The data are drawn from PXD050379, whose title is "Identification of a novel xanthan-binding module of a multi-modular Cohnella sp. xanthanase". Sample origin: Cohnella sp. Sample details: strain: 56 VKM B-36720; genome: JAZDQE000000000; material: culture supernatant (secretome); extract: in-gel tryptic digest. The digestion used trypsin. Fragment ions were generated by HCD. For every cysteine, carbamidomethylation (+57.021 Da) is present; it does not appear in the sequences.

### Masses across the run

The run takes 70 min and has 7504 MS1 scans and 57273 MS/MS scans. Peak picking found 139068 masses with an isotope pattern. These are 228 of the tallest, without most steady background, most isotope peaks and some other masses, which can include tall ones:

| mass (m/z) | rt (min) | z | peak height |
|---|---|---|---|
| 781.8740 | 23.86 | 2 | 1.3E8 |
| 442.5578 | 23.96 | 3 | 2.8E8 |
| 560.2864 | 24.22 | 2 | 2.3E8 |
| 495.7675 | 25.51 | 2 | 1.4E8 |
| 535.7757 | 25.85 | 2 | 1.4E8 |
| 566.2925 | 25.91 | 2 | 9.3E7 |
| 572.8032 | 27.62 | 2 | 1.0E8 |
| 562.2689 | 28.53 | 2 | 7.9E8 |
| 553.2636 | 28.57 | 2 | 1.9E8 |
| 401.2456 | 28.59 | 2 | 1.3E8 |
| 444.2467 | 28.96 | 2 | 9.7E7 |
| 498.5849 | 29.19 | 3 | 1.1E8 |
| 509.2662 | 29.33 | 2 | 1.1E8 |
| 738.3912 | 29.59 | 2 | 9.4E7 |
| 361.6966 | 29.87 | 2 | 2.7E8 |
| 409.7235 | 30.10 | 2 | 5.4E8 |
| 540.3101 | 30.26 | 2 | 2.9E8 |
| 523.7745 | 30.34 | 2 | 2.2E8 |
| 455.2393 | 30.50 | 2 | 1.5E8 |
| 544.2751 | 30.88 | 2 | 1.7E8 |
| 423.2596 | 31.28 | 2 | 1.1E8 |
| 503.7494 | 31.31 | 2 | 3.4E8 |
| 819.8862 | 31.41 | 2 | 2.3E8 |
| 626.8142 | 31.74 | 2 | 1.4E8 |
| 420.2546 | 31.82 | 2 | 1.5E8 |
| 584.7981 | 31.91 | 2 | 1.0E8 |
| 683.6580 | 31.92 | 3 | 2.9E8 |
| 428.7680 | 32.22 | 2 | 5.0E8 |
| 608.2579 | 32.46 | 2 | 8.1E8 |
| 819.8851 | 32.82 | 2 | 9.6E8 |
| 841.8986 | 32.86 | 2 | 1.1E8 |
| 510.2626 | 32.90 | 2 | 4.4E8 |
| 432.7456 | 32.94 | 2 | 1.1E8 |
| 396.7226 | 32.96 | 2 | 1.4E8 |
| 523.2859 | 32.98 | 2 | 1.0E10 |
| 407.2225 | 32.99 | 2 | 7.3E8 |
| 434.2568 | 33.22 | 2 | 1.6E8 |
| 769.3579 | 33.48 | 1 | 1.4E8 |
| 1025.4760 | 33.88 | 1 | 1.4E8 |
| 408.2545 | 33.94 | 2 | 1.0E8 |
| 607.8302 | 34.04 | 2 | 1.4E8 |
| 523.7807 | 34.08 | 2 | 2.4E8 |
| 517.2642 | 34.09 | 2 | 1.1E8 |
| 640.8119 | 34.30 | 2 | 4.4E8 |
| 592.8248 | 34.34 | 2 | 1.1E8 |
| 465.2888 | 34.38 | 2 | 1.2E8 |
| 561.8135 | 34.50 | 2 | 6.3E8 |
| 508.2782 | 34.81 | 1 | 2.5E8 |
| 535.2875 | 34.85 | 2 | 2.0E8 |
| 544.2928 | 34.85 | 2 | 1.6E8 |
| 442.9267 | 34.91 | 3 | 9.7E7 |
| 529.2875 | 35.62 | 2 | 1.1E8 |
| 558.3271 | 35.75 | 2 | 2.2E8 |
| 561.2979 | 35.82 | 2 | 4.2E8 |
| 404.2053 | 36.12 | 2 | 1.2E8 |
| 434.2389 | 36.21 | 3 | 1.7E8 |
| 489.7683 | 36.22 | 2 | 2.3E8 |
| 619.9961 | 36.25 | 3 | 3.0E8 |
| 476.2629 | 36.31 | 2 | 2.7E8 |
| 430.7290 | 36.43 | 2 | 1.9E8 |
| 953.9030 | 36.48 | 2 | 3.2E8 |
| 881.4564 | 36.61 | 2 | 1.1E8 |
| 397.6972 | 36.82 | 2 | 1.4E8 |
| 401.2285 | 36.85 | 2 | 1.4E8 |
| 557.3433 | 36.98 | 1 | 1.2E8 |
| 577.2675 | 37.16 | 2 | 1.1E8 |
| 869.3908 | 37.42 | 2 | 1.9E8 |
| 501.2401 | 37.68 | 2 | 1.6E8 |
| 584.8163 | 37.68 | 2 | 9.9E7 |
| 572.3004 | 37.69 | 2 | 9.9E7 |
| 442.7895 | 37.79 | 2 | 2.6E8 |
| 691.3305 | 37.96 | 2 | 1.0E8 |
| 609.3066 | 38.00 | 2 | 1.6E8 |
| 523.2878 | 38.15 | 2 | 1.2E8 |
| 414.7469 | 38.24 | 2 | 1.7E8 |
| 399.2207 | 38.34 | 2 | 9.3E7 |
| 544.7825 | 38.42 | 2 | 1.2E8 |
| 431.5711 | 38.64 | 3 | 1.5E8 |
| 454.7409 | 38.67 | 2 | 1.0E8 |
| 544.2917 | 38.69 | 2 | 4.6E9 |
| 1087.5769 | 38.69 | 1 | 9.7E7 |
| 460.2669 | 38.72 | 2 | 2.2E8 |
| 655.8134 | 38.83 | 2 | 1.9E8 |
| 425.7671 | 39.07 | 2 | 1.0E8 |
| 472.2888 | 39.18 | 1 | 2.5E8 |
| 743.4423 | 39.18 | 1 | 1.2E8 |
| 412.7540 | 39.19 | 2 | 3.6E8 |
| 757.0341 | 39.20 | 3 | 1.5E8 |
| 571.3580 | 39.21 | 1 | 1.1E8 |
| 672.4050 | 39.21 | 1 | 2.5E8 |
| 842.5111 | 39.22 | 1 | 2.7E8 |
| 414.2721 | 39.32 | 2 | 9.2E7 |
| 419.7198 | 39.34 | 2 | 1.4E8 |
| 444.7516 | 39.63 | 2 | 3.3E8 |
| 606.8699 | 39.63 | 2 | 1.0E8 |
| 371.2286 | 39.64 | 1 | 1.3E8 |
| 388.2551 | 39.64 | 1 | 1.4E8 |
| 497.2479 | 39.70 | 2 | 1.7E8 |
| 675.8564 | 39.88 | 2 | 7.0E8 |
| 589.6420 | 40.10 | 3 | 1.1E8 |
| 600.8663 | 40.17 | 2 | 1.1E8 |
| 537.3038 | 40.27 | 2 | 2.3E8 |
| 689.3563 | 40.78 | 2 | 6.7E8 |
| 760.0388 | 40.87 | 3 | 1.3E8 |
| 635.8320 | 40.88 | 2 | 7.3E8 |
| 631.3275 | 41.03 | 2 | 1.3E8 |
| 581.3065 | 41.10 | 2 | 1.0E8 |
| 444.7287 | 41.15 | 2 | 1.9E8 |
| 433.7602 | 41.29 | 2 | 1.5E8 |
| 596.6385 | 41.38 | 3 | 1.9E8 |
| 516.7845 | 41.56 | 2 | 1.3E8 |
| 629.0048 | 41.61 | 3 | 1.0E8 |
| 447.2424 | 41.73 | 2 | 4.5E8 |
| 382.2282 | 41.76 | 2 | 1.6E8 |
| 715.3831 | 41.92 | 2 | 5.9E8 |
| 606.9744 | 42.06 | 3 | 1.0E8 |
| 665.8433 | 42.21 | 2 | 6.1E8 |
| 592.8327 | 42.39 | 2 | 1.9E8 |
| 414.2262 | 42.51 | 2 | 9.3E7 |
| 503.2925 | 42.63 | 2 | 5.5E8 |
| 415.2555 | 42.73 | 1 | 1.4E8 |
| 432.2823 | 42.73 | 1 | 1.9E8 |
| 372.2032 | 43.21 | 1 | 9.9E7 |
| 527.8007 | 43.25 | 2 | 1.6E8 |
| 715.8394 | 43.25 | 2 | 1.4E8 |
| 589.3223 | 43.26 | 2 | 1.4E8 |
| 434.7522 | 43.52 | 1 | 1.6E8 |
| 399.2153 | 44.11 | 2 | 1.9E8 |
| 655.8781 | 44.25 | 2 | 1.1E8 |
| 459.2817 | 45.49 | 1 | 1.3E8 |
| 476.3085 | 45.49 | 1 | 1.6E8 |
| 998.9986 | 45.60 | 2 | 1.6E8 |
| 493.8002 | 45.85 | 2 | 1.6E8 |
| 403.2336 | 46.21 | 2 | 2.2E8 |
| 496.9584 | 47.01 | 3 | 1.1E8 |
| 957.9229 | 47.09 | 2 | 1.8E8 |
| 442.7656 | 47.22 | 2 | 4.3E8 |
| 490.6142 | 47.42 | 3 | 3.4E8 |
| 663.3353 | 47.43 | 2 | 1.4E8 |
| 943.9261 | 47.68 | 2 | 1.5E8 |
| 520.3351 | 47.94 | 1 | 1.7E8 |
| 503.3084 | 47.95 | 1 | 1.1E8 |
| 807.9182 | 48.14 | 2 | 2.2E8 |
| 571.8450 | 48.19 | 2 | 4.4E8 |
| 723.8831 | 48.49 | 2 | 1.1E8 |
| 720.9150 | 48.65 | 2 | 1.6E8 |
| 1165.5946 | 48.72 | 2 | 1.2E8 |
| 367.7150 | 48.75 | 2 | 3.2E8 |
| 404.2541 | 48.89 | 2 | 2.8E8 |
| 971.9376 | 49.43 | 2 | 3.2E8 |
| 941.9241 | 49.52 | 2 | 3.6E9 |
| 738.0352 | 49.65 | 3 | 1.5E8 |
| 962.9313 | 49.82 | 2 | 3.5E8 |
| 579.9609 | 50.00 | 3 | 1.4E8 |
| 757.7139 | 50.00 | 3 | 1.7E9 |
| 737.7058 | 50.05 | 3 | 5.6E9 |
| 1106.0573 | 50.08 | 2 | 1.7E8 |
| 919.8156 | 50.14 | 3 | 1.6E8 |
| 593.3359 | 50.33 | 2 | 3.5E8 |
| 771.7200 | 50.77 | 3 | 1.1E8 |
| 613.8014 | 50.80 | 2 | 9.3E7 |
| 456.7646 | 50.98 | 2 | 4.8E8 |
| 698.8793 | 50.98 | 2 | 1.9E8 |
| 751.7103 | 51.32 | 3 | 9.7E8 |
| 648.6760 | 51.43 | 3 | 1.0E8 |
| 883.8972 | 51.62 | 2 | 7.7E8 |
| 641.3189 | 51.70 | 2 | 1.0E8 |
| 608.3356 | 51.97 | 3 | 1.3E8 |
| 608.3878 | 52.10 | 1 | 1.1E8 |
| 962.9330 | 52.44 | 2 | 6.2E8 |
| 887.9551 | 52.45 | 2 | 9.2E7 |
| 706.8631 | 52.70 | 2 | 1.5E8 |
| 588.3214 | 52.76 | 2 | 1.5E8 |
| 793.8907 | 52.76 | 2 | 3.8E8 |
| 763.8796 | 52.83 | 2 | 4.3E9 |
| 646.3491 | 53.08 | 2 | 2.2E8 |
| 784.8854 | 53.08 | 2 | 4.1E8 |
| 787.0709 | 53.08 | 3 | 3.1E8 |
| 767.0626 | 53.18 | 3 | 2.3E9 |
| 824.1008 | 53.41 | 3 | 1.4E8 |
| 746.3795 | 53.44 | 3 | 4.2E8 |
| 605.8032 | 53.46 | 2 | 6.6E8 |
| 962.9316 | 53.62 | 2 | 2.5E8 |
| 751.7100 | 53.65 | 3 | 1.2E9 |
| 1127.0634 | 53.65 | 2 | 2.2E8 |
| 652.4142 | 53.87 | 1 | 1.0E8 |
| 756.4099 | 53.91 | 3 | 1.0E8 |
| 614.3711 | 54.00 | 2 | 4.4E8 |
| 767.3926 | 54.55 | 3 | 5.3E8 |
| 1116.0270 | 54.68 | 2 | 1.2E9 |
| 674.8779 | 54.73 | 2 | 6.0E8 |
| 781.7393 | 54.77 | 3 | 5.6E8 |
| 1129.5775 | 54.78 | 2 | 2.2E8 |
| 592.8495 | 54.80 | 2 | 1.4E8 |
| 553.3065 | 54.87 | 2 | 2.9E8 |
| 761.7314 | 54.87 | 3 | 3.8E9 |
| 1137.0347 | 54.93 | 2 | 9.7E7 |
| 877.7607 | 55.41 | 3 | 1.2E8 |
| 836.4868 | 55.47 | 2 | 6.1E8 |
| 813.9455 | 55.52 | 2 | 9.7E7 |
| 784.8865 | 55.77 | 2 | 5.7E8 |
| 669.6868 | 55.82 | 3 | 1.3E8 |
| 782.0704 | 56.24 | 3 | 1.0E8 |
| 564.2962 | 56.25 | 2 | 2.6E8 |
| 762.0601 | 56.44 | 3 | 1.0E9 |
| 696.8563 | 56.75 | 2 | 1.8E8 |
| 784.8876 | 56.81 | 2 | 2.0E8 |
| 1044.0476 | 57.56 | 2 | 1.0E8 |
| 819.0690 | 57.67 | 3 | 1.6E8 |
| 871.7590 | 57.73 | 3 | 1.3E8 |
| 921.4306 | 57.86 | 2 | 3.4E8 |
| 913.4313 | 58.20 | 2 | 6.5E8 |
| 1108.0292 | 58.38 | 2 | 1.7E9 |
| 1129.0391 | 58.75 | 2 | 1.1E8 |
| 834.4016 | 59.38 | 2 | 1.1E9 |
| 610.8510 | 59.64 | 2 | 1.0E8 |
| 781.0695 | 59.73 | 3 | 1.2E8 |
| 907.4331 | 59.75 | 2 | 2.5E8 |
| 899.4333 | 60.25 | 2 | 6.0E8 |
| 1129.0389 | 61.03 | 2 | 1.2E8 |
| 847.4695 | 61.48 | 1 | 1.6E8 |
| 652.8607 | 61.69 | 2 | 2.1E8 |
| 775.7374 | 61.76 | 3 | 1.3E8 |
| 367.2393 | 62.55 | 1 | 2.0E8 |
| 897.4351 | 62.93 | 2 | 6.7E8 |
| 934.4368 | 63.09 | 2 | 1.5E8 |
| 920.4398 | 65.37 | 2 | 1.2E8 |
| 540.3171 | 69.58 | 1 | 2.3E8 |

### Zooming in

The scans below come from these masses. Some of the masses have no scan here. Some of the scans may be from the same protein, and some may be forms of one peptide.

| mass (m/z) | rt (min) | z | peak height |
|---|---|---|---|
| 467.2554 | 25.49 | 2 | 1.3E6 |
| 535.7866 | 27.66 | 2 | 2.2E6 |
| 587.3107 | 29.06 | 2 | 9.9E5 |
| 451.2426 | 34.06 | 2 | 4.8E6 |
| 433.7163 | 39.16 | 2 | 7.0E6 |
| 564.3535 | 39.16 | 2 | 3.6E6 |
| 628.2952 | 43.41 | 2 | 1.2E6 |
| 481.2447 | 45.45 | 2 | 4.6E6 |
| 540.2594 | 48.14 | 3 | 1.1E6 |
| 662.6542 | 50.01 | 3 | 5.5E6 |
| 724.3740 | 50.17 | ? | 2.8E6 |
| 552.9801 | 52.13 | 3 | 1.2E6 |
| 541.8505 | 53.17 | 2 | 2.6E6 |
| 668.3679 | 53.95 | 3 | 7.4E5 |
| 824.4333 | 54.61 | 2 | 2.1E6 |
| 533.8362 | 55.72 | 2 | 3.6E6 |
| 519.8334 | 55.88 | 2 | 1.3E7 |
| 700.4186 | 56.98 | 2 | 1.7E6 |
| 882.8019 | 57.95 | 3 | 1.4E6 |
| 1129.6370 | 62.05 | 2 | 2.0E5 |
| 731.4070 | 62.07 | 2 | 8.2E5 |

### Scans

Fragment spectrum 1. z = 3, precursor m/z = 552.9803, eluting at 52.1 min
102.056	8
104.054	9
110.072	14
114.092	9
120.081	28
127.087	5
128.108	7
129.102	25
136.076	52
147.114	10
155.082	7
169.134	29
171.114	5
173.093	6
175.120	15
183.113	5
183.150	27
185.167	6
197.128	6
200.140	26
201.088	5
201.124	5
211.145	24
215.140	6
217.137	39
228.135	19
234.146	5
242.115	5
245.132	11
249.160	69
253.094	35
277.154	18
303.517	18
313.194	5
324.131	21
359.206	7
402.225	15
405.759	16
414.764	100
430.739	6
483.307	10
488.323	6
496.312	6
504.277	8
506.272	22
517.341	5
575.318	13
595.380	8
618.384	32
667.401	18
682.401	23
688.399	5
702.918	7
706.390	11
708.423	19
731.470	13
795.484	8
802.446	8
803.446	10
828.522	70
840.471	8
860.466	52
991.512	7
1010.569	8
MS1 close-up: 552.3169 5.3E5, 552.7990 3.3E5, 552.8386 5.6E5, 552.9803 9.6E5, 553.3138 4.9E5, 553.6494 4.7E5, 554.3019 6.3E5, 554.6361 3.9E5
Labelled peaks: 175.12: y1, 488.32: y4, 313.19: y5++, 682.40: y6, 795.48: y7, 1010.57: y9, 667.40: y12++, 702.92: y13++, 253.09: b2, 324.13: b3, 110.07: imm(H)
Top candidate: DHAPLLNTLGHSLLR
Match probability: 90%
Protein: Nitrite reductase/ring-hydroxylating ferredoxin subunit (DFP98_120110, A0A3D9IUC0, Cohnella phaseoli)

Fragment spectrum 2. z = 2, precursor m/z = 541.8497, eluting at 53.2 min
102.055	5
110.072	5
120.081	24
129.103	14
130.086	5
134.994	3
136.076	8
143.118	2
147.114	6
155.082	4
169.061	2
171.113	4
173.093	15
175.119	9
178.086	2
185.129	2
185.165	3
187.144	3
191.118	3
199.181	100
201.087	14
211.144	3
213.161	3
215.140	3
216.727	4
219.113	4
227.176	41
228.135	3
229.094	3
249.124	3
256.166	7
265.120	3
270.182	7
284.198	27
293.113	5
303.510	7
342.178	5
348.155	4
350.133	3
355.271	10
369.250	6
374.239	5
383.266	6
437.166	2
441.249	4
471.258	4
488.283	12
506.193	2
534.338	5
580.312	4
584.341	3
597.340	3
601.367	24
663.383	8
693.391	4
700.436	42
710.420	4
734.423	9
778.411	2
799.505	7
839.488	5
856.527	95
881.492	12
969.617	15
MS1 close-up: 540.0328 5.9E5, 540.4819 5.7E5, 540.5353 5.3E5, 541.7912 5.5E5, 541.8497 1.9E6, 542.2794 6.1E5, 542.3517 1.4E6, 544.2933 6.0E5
Labelled peaks: 147.11: y1, 374.24: y3, 488.28: y4, 601.37: y5, 700.44: y6, 799.51: y7, 856.53: y8, 969.62: y9, 227.18: b2, 284.20: b3, 383.27: b4, 129.10: y1-H2O, 130.09: y1-NH3, 471.26: y4-NH3, 584.34: y5-NH3, 199.18: a2, 355.27: a4, 143.12: int(LG-CO), 171.11: int(LG), 185.17: int(VL-CO), 213.16: int(VL), 228.14: int(LN), 229.09: int(NN), 256.17: int(GVV), 270.18: int(LGV), 342.18: int(LNN), 369.25: int(LGVV), 441.25: int(VLNN)
Top candidate: ILGVVLNNIK
Match probability: 99%
Protein: non-specific protein-tyrosine kinase (KB449_35630, A0ABT6TTX1, Cohnella hashimotonis)

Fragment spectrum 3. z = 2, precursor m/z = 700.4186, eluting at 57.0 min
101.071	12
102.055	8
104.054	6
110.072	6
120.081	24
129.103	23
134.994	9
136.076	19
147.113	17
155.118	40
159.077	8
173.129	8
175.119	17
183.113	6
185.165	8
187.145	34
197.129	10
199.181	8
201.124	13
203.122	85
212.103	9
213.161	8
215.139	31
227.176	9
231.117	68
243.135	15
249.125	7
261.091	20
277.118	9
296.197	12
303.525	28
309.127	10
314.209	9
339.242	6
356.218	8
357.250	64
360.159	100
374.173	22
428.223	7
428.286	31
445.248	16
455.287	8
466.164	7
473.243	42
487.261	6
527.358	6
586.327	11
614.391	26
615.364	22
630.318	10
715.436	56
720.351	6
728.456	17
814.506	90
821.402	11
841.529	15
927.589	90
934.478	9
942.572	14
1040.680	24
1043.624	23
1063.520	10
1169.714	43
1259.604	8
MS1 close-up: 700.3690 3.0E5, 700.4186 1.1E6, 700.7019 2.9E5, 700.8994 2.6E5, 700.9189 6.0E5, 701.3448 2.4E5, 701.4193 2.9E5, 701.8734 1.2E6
Labelled peaks: 147.11: y1, 357.25: y3, 428.29: y4, 527.36: y5, 614.39: y6, 715.44: y7, 814.51: y8, 927.59: y9, 1040.68: y10, 1169.71: y11, 231.12: b2, 360.16: b3, 473.24: b4, 586.33: b5, 129.10: y1-H2O, 339.24: y3-H2O, 203.12: a2, 445.25: a4, 173.13: int(VT-CO), 183.11: int(VT-H2O), 185.17: int(IV-CO), 199.18: int(II-CO), 201.12: int(VT), 213.16: int(IV), 215.14: int(EI-CO), 227.18: int(II), 243.14: int(EI), 261.09: int(ME), 296.20: int(IVT-H2O), 314.21: int(IVT), 356.22: int(EII), 374.17: int(MEI), 455.29: int(EIIV), 487.26: int(MEII), 102.06: imm(E), 104.05: imm(M)
Top candidate: VMEIIVTSVAPLK
Match probability: 99%
Protein: ABC transporter permease (KB449_26200, A0ABT6TQG9, Cohnella hashimotonis)

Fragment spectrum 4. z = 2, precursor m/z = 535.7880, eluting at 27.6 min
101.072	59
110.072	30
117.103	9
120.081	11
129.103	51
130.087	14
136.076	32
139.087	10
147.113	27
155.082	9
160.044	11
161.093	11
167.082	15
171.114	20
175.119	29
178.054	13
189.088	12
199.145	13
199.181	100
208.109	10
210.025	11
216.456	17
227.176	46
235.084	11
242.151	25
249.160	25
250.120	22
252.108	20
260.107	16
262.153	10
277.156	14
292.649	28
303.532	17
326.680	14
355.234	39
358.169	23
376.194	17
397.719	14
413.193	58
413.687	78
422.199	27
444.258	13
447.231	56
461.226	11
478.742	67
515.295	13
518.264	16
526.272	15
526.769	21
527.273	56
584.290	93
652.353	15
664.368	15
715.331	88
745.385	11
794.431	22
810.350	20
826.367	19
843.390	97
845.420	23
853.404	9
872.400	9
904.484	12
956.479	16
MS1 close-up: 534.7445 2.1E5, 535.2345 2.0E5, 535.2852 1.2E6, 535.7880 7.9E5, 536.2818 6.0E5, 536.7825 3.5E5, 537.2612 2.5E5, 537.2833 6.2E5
Labelled peaks: 175.12: y1, 262.15: y2, 376.19: y3, 447.23: y4, 584.29: y5, 292.65: y5++, 715.33: y6, 358.17: y6++, 843.39: y7, 422.20: y7++, 956.48: y8, 478.74: y8++, 227.18: b2, 355.23: b3, 826.37: y7-NH3, 413.19: y7-H2O++, 413.69: y7-NH3++, 199.18: a2, 526.27: precursor-H2O++, 526.77: precursor-NH3++, 242.15: int(LQ), 260.11: int(QM), 101.07: imm(Q), 110.07: imm(H), 527.27: precursor-NH3++ M+1
Top candidate: ILQMHANSR at M+1
Match probability: 90%
Protein: Elongation factor G (fusA, A0ABT6T972, Cohnella hashimotonis)

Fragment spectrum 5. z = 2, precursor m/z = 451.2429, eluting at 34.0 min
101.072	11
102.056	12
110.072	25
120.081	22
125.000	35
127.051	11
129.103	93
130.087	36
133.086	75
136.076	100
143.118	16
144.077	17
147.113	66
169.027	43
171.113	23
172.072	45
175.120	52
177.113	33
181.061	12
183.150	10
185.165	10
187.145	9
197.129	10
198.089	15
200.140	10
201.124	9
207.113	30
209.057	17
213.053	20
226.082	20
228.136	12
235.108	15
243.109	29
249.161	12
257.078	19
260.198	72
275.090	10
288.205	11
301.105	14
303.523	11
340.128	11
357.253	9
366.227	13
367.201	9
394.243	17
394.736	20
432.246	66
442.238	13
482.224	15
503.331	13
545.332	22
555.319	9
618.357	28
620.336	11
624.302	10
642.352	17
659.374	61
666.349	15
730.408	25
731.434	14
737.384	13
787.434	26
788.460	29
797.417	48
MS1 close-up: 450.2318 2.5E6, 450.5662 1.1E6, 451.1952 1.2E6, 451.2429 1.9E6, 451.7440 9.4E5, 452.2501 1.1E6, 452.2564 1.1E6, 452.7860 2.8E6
Labelled peaks: 147.11: y1, 260.20: y2, 432.25: y4, 545.33: y5, 659.37: y6, 730.41: y7, 787.43: y8, 172.07: b2, 243.11: b3, 129.10: y1-H2O, 130.09: y1-NH3, 642.35: y6-NH3, 226.08: b3-NH3, 340.13: b4-NH3, 144.08: a2, 442.24: precursor-H2O++
Top candidate: NGANIGDLK
Match probability: 99%
Protein: ABC transporter substrate-binding protein (KB449_26775, A0ABT6TNZ4, Cohnella hashimotonis)

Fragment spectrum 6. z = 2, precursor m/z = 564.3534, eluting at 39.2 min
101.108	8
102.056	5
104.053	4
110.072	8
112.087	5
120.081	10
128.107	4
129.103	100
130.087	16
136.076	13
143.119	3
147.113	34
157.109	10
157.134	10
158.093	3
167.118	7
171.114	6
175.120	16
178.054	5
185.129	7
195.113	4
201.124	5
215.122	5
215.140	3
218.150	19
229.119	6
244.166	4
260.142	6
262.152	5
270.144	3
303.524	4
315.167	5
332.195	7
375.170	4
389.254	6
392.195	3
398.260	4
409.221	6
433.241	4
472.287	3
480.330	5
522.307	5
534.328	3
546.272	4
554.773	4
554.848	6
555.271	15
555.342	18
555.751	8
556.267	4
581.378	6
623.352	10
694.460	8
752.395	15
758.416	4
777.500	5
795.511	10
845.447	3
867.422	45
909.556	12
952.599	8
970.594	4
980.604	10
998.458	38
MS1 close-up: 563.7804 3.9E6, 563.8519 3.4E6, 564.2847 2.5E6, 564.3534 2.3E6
Labelled peaks: 147.11: y1, 218.15: y2, 332.20: y3, 433.24: y4, 970.59: y9, 480.33: b4, 581.38: b5, 694.46: b6, 795.51: b7, 398.26: b7++, 909.56: b8, 129.10: y1-H2O, 130.09: y1-NH3, 201.12: y2-NH3, 315.17: y3-NH3, 777.50: b7-H2O, 389.25: b7-H2O++, 554.85: precursor-H2O++, 555.34: precursor-NH3++, 101.11: imm(K), 112.09: imm(R-NH3)
Top candidate: RPLITLTNAK at M+1
Match probability: 99%
Protein: non-specific protein-tyrosine kinase (KB449_35630, A0ABT6TTX1, Cohnella hashimotonis)

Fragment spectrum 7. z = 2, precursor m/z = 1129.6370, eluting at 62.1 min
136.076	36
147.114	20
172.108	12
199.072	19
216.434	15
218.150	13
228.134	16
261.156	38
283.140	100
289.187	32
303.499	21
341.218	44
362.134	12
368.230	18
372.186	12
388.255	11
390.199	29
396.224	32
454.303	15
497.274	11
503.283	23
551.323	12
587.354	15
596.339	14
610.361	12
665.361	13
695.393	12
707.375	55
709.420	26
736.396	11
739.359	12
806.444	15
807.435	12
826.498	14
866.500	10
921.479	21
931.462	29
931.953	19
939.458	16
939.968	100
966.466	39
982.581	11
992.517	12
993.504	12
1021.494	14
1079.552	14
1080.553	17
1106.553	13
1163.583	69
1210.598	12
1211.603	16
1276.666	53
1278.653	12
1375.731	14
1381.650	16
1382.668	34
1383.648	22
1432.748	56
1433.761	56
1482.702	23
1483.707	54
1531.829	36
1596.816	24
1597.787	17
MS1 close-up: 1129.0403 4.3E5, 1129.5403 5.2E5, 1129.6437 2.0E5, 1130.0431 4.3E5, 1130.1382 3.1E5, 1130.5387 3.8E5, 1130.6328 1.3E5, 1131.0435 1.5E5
Labelled peaks: 147.11: y1, 218.15: y2, 289.19: y3, 388.26: y4, 551.32: y5, 665.36: y6, 736.40: y7, 921.48: y9, 992.52: y10, 1106.55: y11, 1163.58: y12, 1276.67: y13, 1375.73: y14, 1432.75: y15, 1531.83: y16, 341.22: b3, 454.30: b4, 826.50: b8, 982.58: b10, 807.44: y17-NH3++, 610.36: b6-H2O, 709.42: b7-H2O, 866.50: b9-NH3, 136.08: imm(Y), 1433.76: y15 M+1
Top candidate: IINISSVVGVLGNAGQANYVAAK
Match probability: 99%
Protein: 3-oxoacyl-[acyl-carrier-protein] reductase (fabG, A0ABT6THG8, Cohnella hashimotonis)

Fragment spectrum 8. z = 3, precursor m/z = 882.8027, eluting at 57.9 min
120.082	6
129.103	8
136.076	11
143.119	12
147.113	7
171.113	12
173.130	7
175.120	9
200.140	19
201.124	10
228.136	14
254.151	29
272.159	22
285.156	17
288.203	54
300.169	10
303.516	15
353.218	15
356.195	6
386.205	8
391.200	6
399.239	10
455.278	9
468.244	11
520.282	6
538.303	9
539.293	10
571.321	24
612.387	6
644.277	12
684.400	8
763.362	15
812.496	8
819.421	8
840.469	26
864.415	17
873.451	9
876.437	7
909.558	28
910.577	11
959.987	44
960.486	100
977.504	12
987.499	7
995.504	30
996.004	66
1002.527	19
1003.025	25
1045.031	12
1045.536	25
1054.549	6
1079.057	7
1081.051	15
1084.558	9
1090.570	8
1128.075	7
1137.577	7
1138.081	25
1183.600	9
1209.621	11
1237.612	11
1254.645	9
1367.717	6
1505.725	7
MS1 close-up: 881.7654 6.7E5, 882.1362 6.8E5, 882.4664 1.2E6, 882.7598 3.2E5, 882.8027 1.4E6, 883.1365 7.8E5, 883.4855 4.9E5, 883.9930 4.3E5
Labelled peaks: 175.12: y1, 288.20: y2, 571.32: y5, 684.40: y6, 812.50: y7, 959.99: y17++, 995.50: y18++, 1045.03: y19++, 1137.58: y21++, 1237.61: y23++, 171.11: b2, 272.16: b3, 386.21: y3-NH3, 254.15: b3-H2O, 353.22: b4-H2O, 468.24: b5-NH3, 538.30: b6-H2O, 143.12: a2, 876.44: precursor-NH3+++, 285.16: int(VNA), 356.20: int(NAVA), 120.08: imm(F), 960.49: y17++ M+1, 996.00: y18++ M+1, 1045.54: y19++ M+1, 1138.08: y21++ M+1
Top candidate: GITVNAVAPGFIETDMTDKLPADLR at M+2
Match probability: 90%
Protein: 3-oxoacyl-[acyl-carrier-protein] reductase (fabG, A0ABT6THG8, Cohnella hashimotonis)

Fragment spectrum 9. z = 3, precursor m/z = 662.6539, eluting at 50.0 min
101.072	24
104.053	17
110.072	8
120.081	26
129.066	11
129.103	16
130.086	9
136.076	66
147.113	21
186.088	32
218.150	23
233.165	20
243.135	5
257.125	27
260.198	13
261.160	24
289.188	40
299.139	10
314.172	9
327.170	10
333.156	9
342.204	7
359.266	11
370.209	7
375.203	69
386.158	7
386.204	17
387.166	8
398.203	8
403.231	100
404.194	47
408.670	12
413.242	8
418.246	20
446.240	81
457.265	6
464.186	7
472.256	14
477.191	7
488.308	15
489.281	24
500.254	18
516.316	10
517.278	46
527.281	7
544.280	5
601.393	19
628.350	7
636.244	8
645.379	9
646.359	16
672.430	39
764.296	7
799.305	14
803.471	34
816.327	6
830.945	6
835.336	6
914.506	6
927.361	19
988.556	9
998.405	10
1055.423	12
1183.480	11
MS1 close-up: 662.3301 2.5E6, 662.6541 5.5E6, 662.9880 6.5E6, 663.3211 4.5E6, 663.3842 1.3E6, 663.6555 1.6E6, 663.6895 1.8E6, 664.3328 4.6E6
Labelled peaks: 147.11: y1, 260.20: y2, 359.27: y3, 601.39: y5, 672.43: y6, 803.47: y7, 988.56: y9, 636.24: b5, 799.31: b6, 927.36: b7, 464.19: b7++, 998.41: b8, 1055.42: b9, 1183.48: b10, 129.10: y1-H2O, 130.09: y1-NH3, 914.51: y8-NH3, 457.27: y8-H2O++, 299.14: a2, 257.13: int(QAG), 314.17: int(AVE[+14.0157]), 342.20: int(VE[+14.0157]V), 413.24: int(AVE[+14.0157]V), 101.07: imm(Q), 104.05: imm(M), 110.07: imm(H), 136.08: imm(Y)
Top candidate: YYDHGYQAGQMAVE[+14.0157]VLK
Match probability: 45%
Protein: ABC transporter substrate-binding protein (KB449_26775, A0ABT6TNZ4, Cohnella hashimotonis), if the peptide is right

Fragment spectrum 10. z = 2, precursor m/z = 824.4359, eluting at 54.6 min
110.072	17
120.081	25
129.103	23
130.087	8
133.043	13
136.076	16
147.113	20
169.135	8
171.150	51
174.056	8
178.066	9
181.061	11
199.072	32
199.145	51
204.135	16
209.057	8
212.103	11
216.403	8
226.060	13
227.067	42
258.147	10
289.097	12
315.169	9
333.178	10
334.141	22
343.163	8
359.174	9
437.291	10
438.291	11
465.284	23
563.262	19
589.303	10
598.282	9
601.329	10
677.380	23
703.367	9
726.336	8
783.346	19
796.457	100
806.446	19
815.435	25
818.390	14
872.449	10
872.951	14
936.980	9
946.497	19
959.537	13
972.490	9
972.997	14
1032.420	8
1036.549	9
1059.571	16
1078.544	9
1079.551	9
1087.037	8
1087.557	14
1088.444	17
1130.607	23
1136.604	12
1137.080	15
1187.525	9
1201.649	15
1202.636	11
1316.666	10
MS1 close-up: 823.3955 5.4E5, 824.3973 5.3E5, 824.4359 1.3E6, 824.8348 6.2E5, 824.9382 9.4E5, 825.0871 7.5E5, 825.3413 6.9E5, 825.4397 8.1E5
Labelled peaks: 147.11: y1, 204.14: y2, 333.18: y3, 703.37: y7, 818.39: y8, 946.50: y9, 1059.57: y10, 1130.61: y11, 1201.65: y12, 601.33: y12++, 334.14: b3, 589.30: b6, 129.10: y1-H2O, 130.09: y1-NH3, 315.17: y3-H2O, 815.44: precursor-H2O++, 120.08: imm(F)
Top candidate: EGFIAALKDAGIEEGK
Match probability: 99%
Protein: ABC transporter substrate-binding protein (KB449_26775, A0ABT6TNZ4, Cohnella hashimotonis)

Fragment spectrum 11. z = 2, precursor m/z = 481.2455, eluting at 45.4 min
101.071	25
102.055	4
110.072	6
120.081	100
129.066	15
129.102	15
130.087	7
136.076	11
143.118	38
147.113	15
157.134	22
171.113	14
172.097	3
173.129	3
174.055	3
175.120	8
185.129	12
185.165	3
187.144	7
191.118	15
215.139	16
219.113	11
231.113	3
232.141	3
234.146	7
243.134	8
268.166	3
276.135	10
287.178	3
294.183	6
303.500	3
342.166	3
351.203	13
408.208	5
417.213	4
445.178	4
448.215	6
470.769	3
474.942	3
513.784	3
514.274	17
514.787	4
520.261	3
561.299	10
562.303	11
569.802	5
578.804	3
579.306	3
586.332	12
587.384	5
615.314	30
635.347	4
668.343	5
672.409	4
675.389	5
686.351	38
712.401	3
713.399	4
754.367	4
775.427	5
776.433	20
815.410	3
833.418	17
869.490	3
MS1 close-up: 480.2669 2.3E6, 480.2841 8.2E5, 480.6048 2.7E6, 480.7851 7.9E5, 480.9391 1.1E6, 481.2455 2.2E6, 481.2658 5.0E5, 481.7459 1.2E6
Labelled peaks: 147.11: y1, 294.18: y2, 351.20: y3, 615.31: y5, 686.35: y6, 833.42: y7, 417.21: y7++, 129.07: b2, 276.14: b3, 448.22: b5, 129.10: y1-H2O, 130.09: y1-NH3, 668.34: y6-H2O, 815.41: y7-H2O, 408.21: y7-H2O++, 101.07: a2, 191.12: int(AF-CO), 219.11: int(AF), 120.08: imm(F), 136.08: imm(Y)
Top candidate: GAFATYGFK
Match probability: 99%
Protein: ABC transporter substrate-binding protein (KB449_26775, A0ABT6TNZ4, Cohnella hashimotonis)

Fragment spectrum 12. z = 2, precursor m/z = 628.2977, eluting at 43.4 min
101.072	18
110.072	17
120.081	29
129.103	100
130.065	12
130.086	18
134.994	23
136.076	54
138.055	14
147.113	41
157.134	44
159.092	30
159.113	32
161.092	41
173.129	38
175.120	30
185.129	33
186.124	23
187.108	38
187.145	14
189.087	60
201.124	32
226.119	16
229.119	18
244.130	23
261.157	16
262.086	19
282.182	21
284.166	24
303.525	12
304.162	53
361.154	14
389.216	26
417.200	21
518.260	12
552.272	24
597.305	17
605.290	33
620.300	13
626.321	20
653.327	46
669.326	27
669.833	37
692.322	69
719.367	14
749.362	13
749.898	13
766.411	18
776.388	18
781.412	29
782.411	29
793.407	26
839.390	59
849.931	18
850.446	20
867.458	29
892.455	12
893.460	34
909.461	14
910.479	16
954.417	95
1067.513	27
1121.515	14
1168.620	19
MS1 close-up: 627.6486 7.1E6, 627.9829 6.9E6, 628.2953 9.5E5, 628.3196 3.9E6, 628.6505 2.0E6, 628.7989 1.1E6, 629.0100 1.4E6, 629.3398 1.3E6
Labelled peaks: 175.12: y1, 304.16: y2, 518.26: y4, 605.29: y5, 692.32: y6, 839.39: y7, 954.42: y8, 1067.51: y9, 189.09: b2, 417.20: b4, 161.09: a2, 120.08: imm(F)
Top candidate: TSIDFSSVDER
Match probability: 99%
Protein: non-specific protein-tyrosine kinase (KB449_35630, A0ABT6TTX1, Cohnella hashimotonis)

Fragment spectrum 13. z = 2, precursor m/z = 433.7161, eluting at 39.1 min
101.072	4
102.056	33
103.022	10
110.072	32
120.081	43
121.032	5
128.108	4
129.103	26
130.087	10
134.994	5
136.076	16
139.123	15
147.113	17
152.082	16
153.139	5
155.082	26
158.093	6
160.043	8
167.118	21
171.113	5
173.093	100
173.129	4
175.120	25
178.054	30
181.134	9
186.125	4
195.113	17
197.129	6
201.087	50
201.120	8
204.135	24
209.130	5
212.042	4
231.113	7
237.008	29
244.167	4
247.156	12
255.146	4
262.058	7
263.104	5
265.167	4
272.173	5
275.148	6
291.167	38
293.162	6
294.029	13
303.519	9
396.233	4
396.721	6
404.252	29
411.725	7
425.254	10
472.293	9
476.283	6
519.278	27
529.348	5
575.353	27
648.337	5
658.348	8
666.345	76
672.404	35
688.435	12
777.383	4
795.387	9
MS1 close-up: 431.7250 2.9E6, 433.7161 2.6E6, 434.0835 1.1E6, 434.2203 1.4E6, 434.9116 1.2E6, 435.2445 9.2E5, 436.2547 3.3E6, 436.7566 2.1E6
Labelled peaks: 147.11: y1, 204.14: y2, 291.17: y3, 404.25: y4, 519.28: y5, 666.35: y6, 795.39: y7, 201.09: b2, 129.10: y1-H2O, 130.09: y1-NH3, 186.13: y2-H2O, 648.34: y6-H2O, 777.38: y7-H2O, 173.09: a2, 263.10: int(FD), 102.06: imm(E), 120.08: imm(F)
Top candidate: AEFDLSGK
Match probability: 99%
Protein: 3-oxoacyl-[acyl-carrier-protein] reductase (fabG, A0ABT6THG8, Cohnella hashimotonis)

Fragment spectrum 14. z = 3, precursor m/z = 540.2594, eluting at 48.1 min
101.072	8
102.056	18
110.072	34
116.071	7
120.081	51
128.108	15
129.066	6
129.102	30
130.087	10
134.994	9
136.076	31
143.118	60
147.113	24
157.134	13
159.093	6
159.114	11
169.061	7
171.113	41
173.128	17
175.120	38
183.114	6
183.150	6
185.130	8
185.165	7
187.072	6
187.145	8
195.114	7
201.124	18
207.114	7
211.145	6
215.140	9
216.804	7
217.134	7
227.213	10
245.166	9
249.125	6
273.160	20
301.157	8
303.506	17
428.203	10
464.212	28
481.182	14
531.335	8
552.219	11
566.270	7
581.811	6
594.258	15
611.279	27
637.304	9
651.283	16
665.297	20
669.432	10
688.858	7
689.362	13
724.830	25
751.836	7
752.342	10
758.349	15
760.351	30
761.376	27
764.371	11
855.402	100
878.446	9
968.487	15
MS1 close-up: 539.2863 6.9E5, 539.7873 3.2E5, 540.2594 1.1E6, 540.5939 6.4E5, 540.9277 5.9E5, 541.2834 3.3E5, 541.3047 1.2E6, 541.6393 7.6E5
Labelled peaks: 175.12: y1, 464.21: y4, 611.28: y5, 758.35: y6, 855.40: y7, 428.20: y7++, 968.49: y8, 724.83: y12++, 760.35: y13++, 171.11: b2, 651.28: b6, 764.37: b7, 594.26: y5-NH3, 751.84: y13-NH3++, 143.12: a2, 183.15: int(LP-CO), 211.15: int(LP), 481.18: int(NDNH), 110.07: imm(H), 120.08: imm(F), 752.34: y13-NH3++ M+1
Top candidate: VANDNHLPFFSSDR
Match probability: 99%
Protein: ABC transporter substrate-binding protein (KB449_26775, A0ABT6TNZ4, Cohnella hashimotonis)

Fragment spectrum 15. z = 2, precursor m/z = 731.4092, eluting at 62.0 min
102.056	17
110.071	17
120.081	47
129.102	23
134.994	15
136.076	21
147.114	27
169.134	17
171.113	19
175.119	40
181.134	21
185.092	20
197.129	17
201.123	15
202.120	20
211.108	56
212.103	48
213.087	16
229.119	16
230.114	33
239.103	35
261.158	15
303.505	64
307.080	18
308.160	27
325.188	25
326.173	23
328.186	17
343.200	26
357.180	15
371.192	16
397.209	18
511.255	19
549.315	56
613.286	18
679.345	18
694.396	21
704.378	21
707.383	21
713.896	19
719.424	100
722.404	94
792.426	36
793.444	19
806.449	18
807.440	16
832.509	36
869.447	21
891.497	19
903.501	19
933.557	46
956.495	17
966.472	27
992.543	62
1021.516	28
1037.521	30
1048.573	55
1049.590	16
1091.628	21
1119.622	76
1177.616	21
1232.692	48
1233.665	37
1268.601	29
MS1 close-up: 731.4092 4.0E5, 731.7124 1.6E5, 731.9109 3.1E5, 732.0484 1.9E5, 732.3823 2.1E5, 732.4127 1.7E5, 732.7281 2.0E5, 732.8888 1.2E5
Labelled peaks: 175.12: y1, 549.32: y5, 719.42: y7, 832.51: y8, 933.56: y9, 1048.57: y10, 1119.62: y11, 1232.69: y12, 230.11: b2, 343.20: b3, 212.10: b2-H2O, 213.09: b2-NH3, 325.19: b3-H2O, 326.17: b3-NH3, 397.21: b4-NH3, 511.26: b5-H2O, 613.29: b6-NH3, 202.12: a2, 722.40: precursor-H2O++, 171.11: int(LG), 120.08: imm(F)
Top candidate: QTIADTLGIGGIFR
Match probability: 99%
Protein: Alpha-glucosidase/alpha-galactosidase (KB449_24605, A0ABT6TN29, Cohnella hashimotonis)

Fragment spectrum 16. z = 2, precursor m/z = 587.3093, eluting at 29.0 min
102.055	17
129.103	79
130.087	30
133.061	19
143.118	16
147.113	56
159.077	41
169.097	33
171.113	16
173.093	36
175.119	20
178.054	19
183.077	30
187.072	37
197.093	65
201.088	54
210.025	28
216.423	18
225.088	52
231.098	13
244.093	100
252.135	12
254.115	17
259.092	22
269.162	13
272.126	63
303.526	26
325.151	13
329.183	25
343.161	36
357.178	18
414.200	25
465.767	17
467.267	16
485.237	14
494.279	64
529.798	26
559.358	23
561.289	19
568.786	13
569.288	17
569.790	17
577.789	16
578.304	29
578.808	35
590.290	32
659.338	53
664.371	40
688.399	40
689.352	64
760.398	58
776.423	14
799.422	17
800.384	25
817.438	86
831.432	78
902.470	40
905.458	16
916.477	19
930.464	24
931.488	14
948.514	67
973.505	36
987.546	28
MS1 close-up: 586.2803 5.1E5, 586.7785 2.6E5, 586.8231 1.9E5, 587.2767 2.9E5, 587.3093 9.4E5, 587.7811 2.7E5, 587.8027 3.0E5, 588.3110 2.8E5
Labelled peaks: 147.11: y1, 559.36: y5, 688.40: y6, 817.44: y7, 465.77: y8++, 987.55: y9, 494.28: y9++, 529.80: y10++, 187.07: b2, 244.09: b3, 357.18: b4, 800.38: b8, 129.10: y1-H2O, 130.09: y1-NH3, 159.08: a2, 329.18: a4, 578.30: precursor-H2O++, 102.06: imm(E), 578.81: precursor-H2O++ M+1
Top candidate: DAGIEEGKNLK
Match probability: 99%
Protein: ABC transporter substrate-binding protein (KB449_26775, A0ABT6TNZ4, Cohnella hashimotonis)

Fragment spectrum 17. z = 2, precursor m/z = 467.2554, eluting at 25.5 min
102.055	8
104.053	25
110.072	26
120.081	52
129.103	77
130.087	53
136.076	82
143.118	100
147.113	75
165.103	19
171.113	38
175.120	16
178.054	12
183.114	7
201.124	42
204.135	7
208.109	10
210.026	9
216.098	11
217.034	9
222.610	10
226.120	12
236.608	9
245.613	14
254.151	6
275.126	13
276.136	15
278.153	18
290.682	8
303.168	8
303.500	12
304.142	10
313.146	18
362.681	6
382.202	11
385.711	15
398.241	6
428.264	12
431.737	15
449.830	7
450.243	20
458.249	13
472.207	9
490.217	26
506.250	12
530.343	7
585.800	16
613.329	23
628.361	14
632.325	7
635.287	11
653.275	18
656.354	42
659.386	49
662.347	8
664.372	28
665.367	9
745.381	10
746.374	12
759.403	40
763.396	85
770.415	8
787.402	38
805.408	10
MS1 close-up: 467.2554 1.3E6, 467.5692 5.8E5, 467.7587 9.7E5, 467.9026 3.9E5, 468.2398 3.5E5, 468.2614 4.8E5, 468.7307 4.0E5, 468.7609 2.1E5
Labelled peaks: 147.11: y1, 278.15: y2, 506.25: y4, 662.35: y5, 763.40: y6, 382.20: y6++, 431.74: y7++, 171.11: b2, 428.26: b4, 656.35: b6, 787.40: b7, 129.10: y1-H2O, 130.09: y1-NH3, 745.38: y6-H2O, 746.37: y6-NH3, 254.15: b3-H2O, 143.12: a2, 628.36: a6, 759.40: a7, 458.25: precursor-H2O++, 183.11: int(VT-H2O), 201.12: int(VT), 104.05: imm(M)
Top candidate: AVTRPMMK
Match probability: 99%
Protein: 3-oxoacyl-[acyl-carrier-protein] reductase (fabG, A0ABT6THG8, Cohnella hashimotonis)

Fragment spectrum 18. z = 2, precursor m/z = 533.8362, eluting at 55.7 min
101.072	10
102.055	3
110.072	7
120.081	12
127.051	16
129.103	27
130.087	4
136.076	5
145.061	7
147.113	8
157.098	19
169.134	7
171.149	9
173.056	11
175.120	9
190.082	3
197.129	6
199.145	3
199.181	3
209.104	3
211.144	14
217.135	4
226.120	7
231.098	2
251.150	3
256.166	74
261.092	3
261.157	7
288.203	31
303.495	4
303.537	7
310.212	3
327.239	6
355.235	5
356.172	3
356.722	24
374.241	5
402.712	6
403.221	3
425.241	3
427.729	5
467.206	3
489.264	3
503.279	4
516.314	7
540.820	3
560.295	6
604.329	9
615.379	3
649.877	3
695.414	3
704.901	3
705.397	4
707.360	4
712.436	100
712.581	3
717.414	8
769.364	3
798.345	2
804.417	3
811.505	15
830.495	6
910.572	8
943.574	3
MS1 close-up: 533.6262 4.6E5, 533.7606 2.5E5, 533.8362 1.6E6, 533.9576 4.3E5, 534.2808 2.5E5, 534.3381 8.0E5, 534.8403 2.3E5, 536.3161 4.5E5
Labelled peaks: 175.12: y1, 288.20: y2, 516.31: y4, 615.38: y5, 712.44: y6, 356.72: y6++, 811.51: y7, 910.57: y8, 157.10: b2, 256.17: b3, 355.24: b4, 695.41: y6-NH3, 129.10: a2, 327.24: a4, 169.13: int(VP-CO), 171.15: int(VV-CO), 197.13: int(VP), 199.15: int(VV), 310.21: int(PVI), 425.24: int(PVID)
Top candidate: GVVVPVIDLR
Match probability: 99%
Protein: Chemotaxis protein CheW (KB449_14575, A0ABT6THJ0, Cohnella hashimotonis)

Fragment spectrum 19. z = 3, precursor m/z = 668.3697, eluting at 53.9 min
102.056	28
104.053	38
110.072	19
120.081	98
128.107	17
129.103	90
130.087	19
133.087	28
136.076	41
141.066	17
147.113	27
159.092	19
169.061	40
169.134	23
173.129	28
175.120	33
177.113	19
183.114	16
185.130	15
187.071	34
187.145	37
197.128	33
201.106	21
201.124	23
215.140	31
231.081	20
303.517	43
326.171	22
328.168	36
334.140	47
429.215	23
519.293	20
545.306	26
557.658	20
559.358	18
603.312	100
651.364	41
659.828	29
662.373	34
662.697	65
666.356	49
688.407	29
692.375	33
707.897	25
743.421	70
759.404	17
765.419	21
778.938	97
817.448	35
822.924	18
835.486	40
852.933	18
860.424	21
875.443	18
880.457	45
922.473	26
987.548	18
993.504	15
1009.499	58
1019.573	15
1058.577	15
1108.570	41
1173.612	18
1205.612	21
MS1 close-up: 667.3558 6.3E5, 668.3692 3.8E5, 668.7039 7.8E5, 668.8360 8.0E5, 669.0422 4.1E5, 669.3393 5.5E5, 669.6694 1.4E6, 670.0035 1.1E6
Against scan 10, the neutral mass is about 355.23 Da heavier. The peaks in common include that scan's b3 and y1. Shifted by that mass, divided by the ion's charge: that scan's y2 to 559.36 (y5 here), y3 to 688.41 (y6 here), y7 to 1058.58 (y10 here), y8 to 1173.61 (y11 here), y12++ to 778.94 (y15++ here).
Labelled peaks: 147.11: y1, 559.36: y5, 688.41: y6, 817.45: y7, 987.55: y9, 1058.58: y10, 1173.61: y11, 651.36: y12++, 707.90: y13++, 743.42: y14++, 778.94: y15++, 835.49: y16++, 187.07: b2, 334.14: b3, 129.10: y1-H2O, 130.09: y1-NH3, 169.06: b2-H2O, 429.22: b4-H2O, 102.06: a1, 662.37: precursor-H2O+++, 662.70: precursor-NH3+++, 120.08: imm(F)
Top candidate: EGFIAALKDAGIEEGKNLK
Match probability: 99%
Protein: ABC transporter substrate-binding protein (KB449_26775, A0ABT6TNZ4, Cohnella hashimotonis)

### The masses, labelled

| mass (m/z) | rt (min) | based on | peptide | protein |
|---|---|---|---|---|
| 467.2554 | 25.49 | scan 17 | AVTRPMMK | fabG |
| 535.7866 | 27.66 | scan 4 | ILQMHANSR at M+1 | fusA |
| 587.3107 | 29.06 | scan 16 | DAGIEEGKNLK | ABC transporter substrate-binding protein (A0ABT6TNZ4) |
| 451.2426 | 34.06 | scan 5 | NGANIGDLK | ABC transporter substrate-binding protein (A0ABT6TNZ4) |
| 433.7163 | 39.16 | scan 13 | AEFDLSGK | fabG |
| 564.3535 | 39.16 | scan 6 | RPLITLTNAK at M+1 | non-specific protein-tyrosine kinase (A0ABT6TTX1) |
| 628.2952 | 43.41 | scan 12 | TSIDFSSVDER | non-specific protein-tyrosine kinase (A0ABT6TTX1) |
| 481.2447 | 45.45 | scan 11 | GAFATYGFK | ABC transporter substrate-binding protein (A0ABT6TNZ4) |
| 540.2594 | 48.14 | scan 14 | VANDNHLPFFSSDR | ABC transporter substrate-binding protein (A0ABT6TNZ4) |
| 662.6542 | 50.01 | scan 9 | YYDHGYQAGQMAVE[+14.0157]VLK (only a guess) | ABC transporter substrate-binding protein (A0ABT6TNZ4), if the peptide is right |
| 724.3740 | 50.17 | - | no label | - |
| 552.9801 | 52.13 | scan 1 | DHAPLLNTLGHSLLR | Nitrite reductase/ring-hydroxylating ferredoxin subunit (A0A3D9IUC0) |
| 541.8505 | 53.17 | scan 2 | ILGVVLNNIK | non-specific protein-tyrosine kinase (A0ABT6TTX1) |
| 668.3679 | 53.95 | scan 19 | EGFIAALKDAGIEEGKNLK | ABC transporter substrate-binding protein (A0ABT6TNZ4) |
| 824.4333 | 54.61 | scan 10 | EGFIAALKDAGIEEGK | ABC transporter substrate-binding protein (A0ABT6TNZ4) |
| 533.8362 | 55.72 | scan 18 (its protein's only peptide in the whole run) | GVVVPVIDLR | Chemotaxis protein CheW (A0ABT6THJ0) (rests on one peptide) |
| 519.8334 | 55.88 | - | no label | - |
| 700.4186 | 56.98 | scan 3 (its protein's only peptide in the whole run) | VMEIIVTSVAPLK | ABC transporter permease (A0ABT6TQG9) (rests on one peptide) |
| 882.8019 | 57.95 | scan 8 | GITVNAVAPGFIETDMTDKLPADLR at M+2 | fabG |
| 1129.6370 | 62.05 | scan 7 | IINISSVVGVLGNAGQANYVAAK | fabG |
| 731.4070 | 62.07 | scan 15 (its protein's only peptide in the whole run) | QTIADTLGIGGIFR | Alpha-glucosidase/alpha-galactosidase (A0ABT6TN29) (rests on one peptide) |

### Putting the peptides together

- Scans 2, 6 and 12: 3 peptides of non-specific protein-tyrosine kinase (KB449_35630, A0ABT6TTX1, Cohnella hashimotonis). These scans cover residues 10-19, 31-41 and 206-215 of its 231 residues.
- Scans 5, 10, 11, 14, 16 and 19: 6 peptides of ABC transporter substrate-binding protein (KB449_26775, A0ABT6TNZ4, Cohnella hashimotonis). These scans cover residues 75-93, 265-278, 284-292 and 310-318 of its 358 residues. Scan 9 may belong here too.
- Scans 7, 8, 13 and 17: 4 peptides of 3-oxoacyl-[acyl-carrier-protein] reductase (fabG, A0ABT6THG8, Cohnella hashimotonis). These scans cover residues 2-9, 127-134, 140-162 and 180-204 of its 250 residues.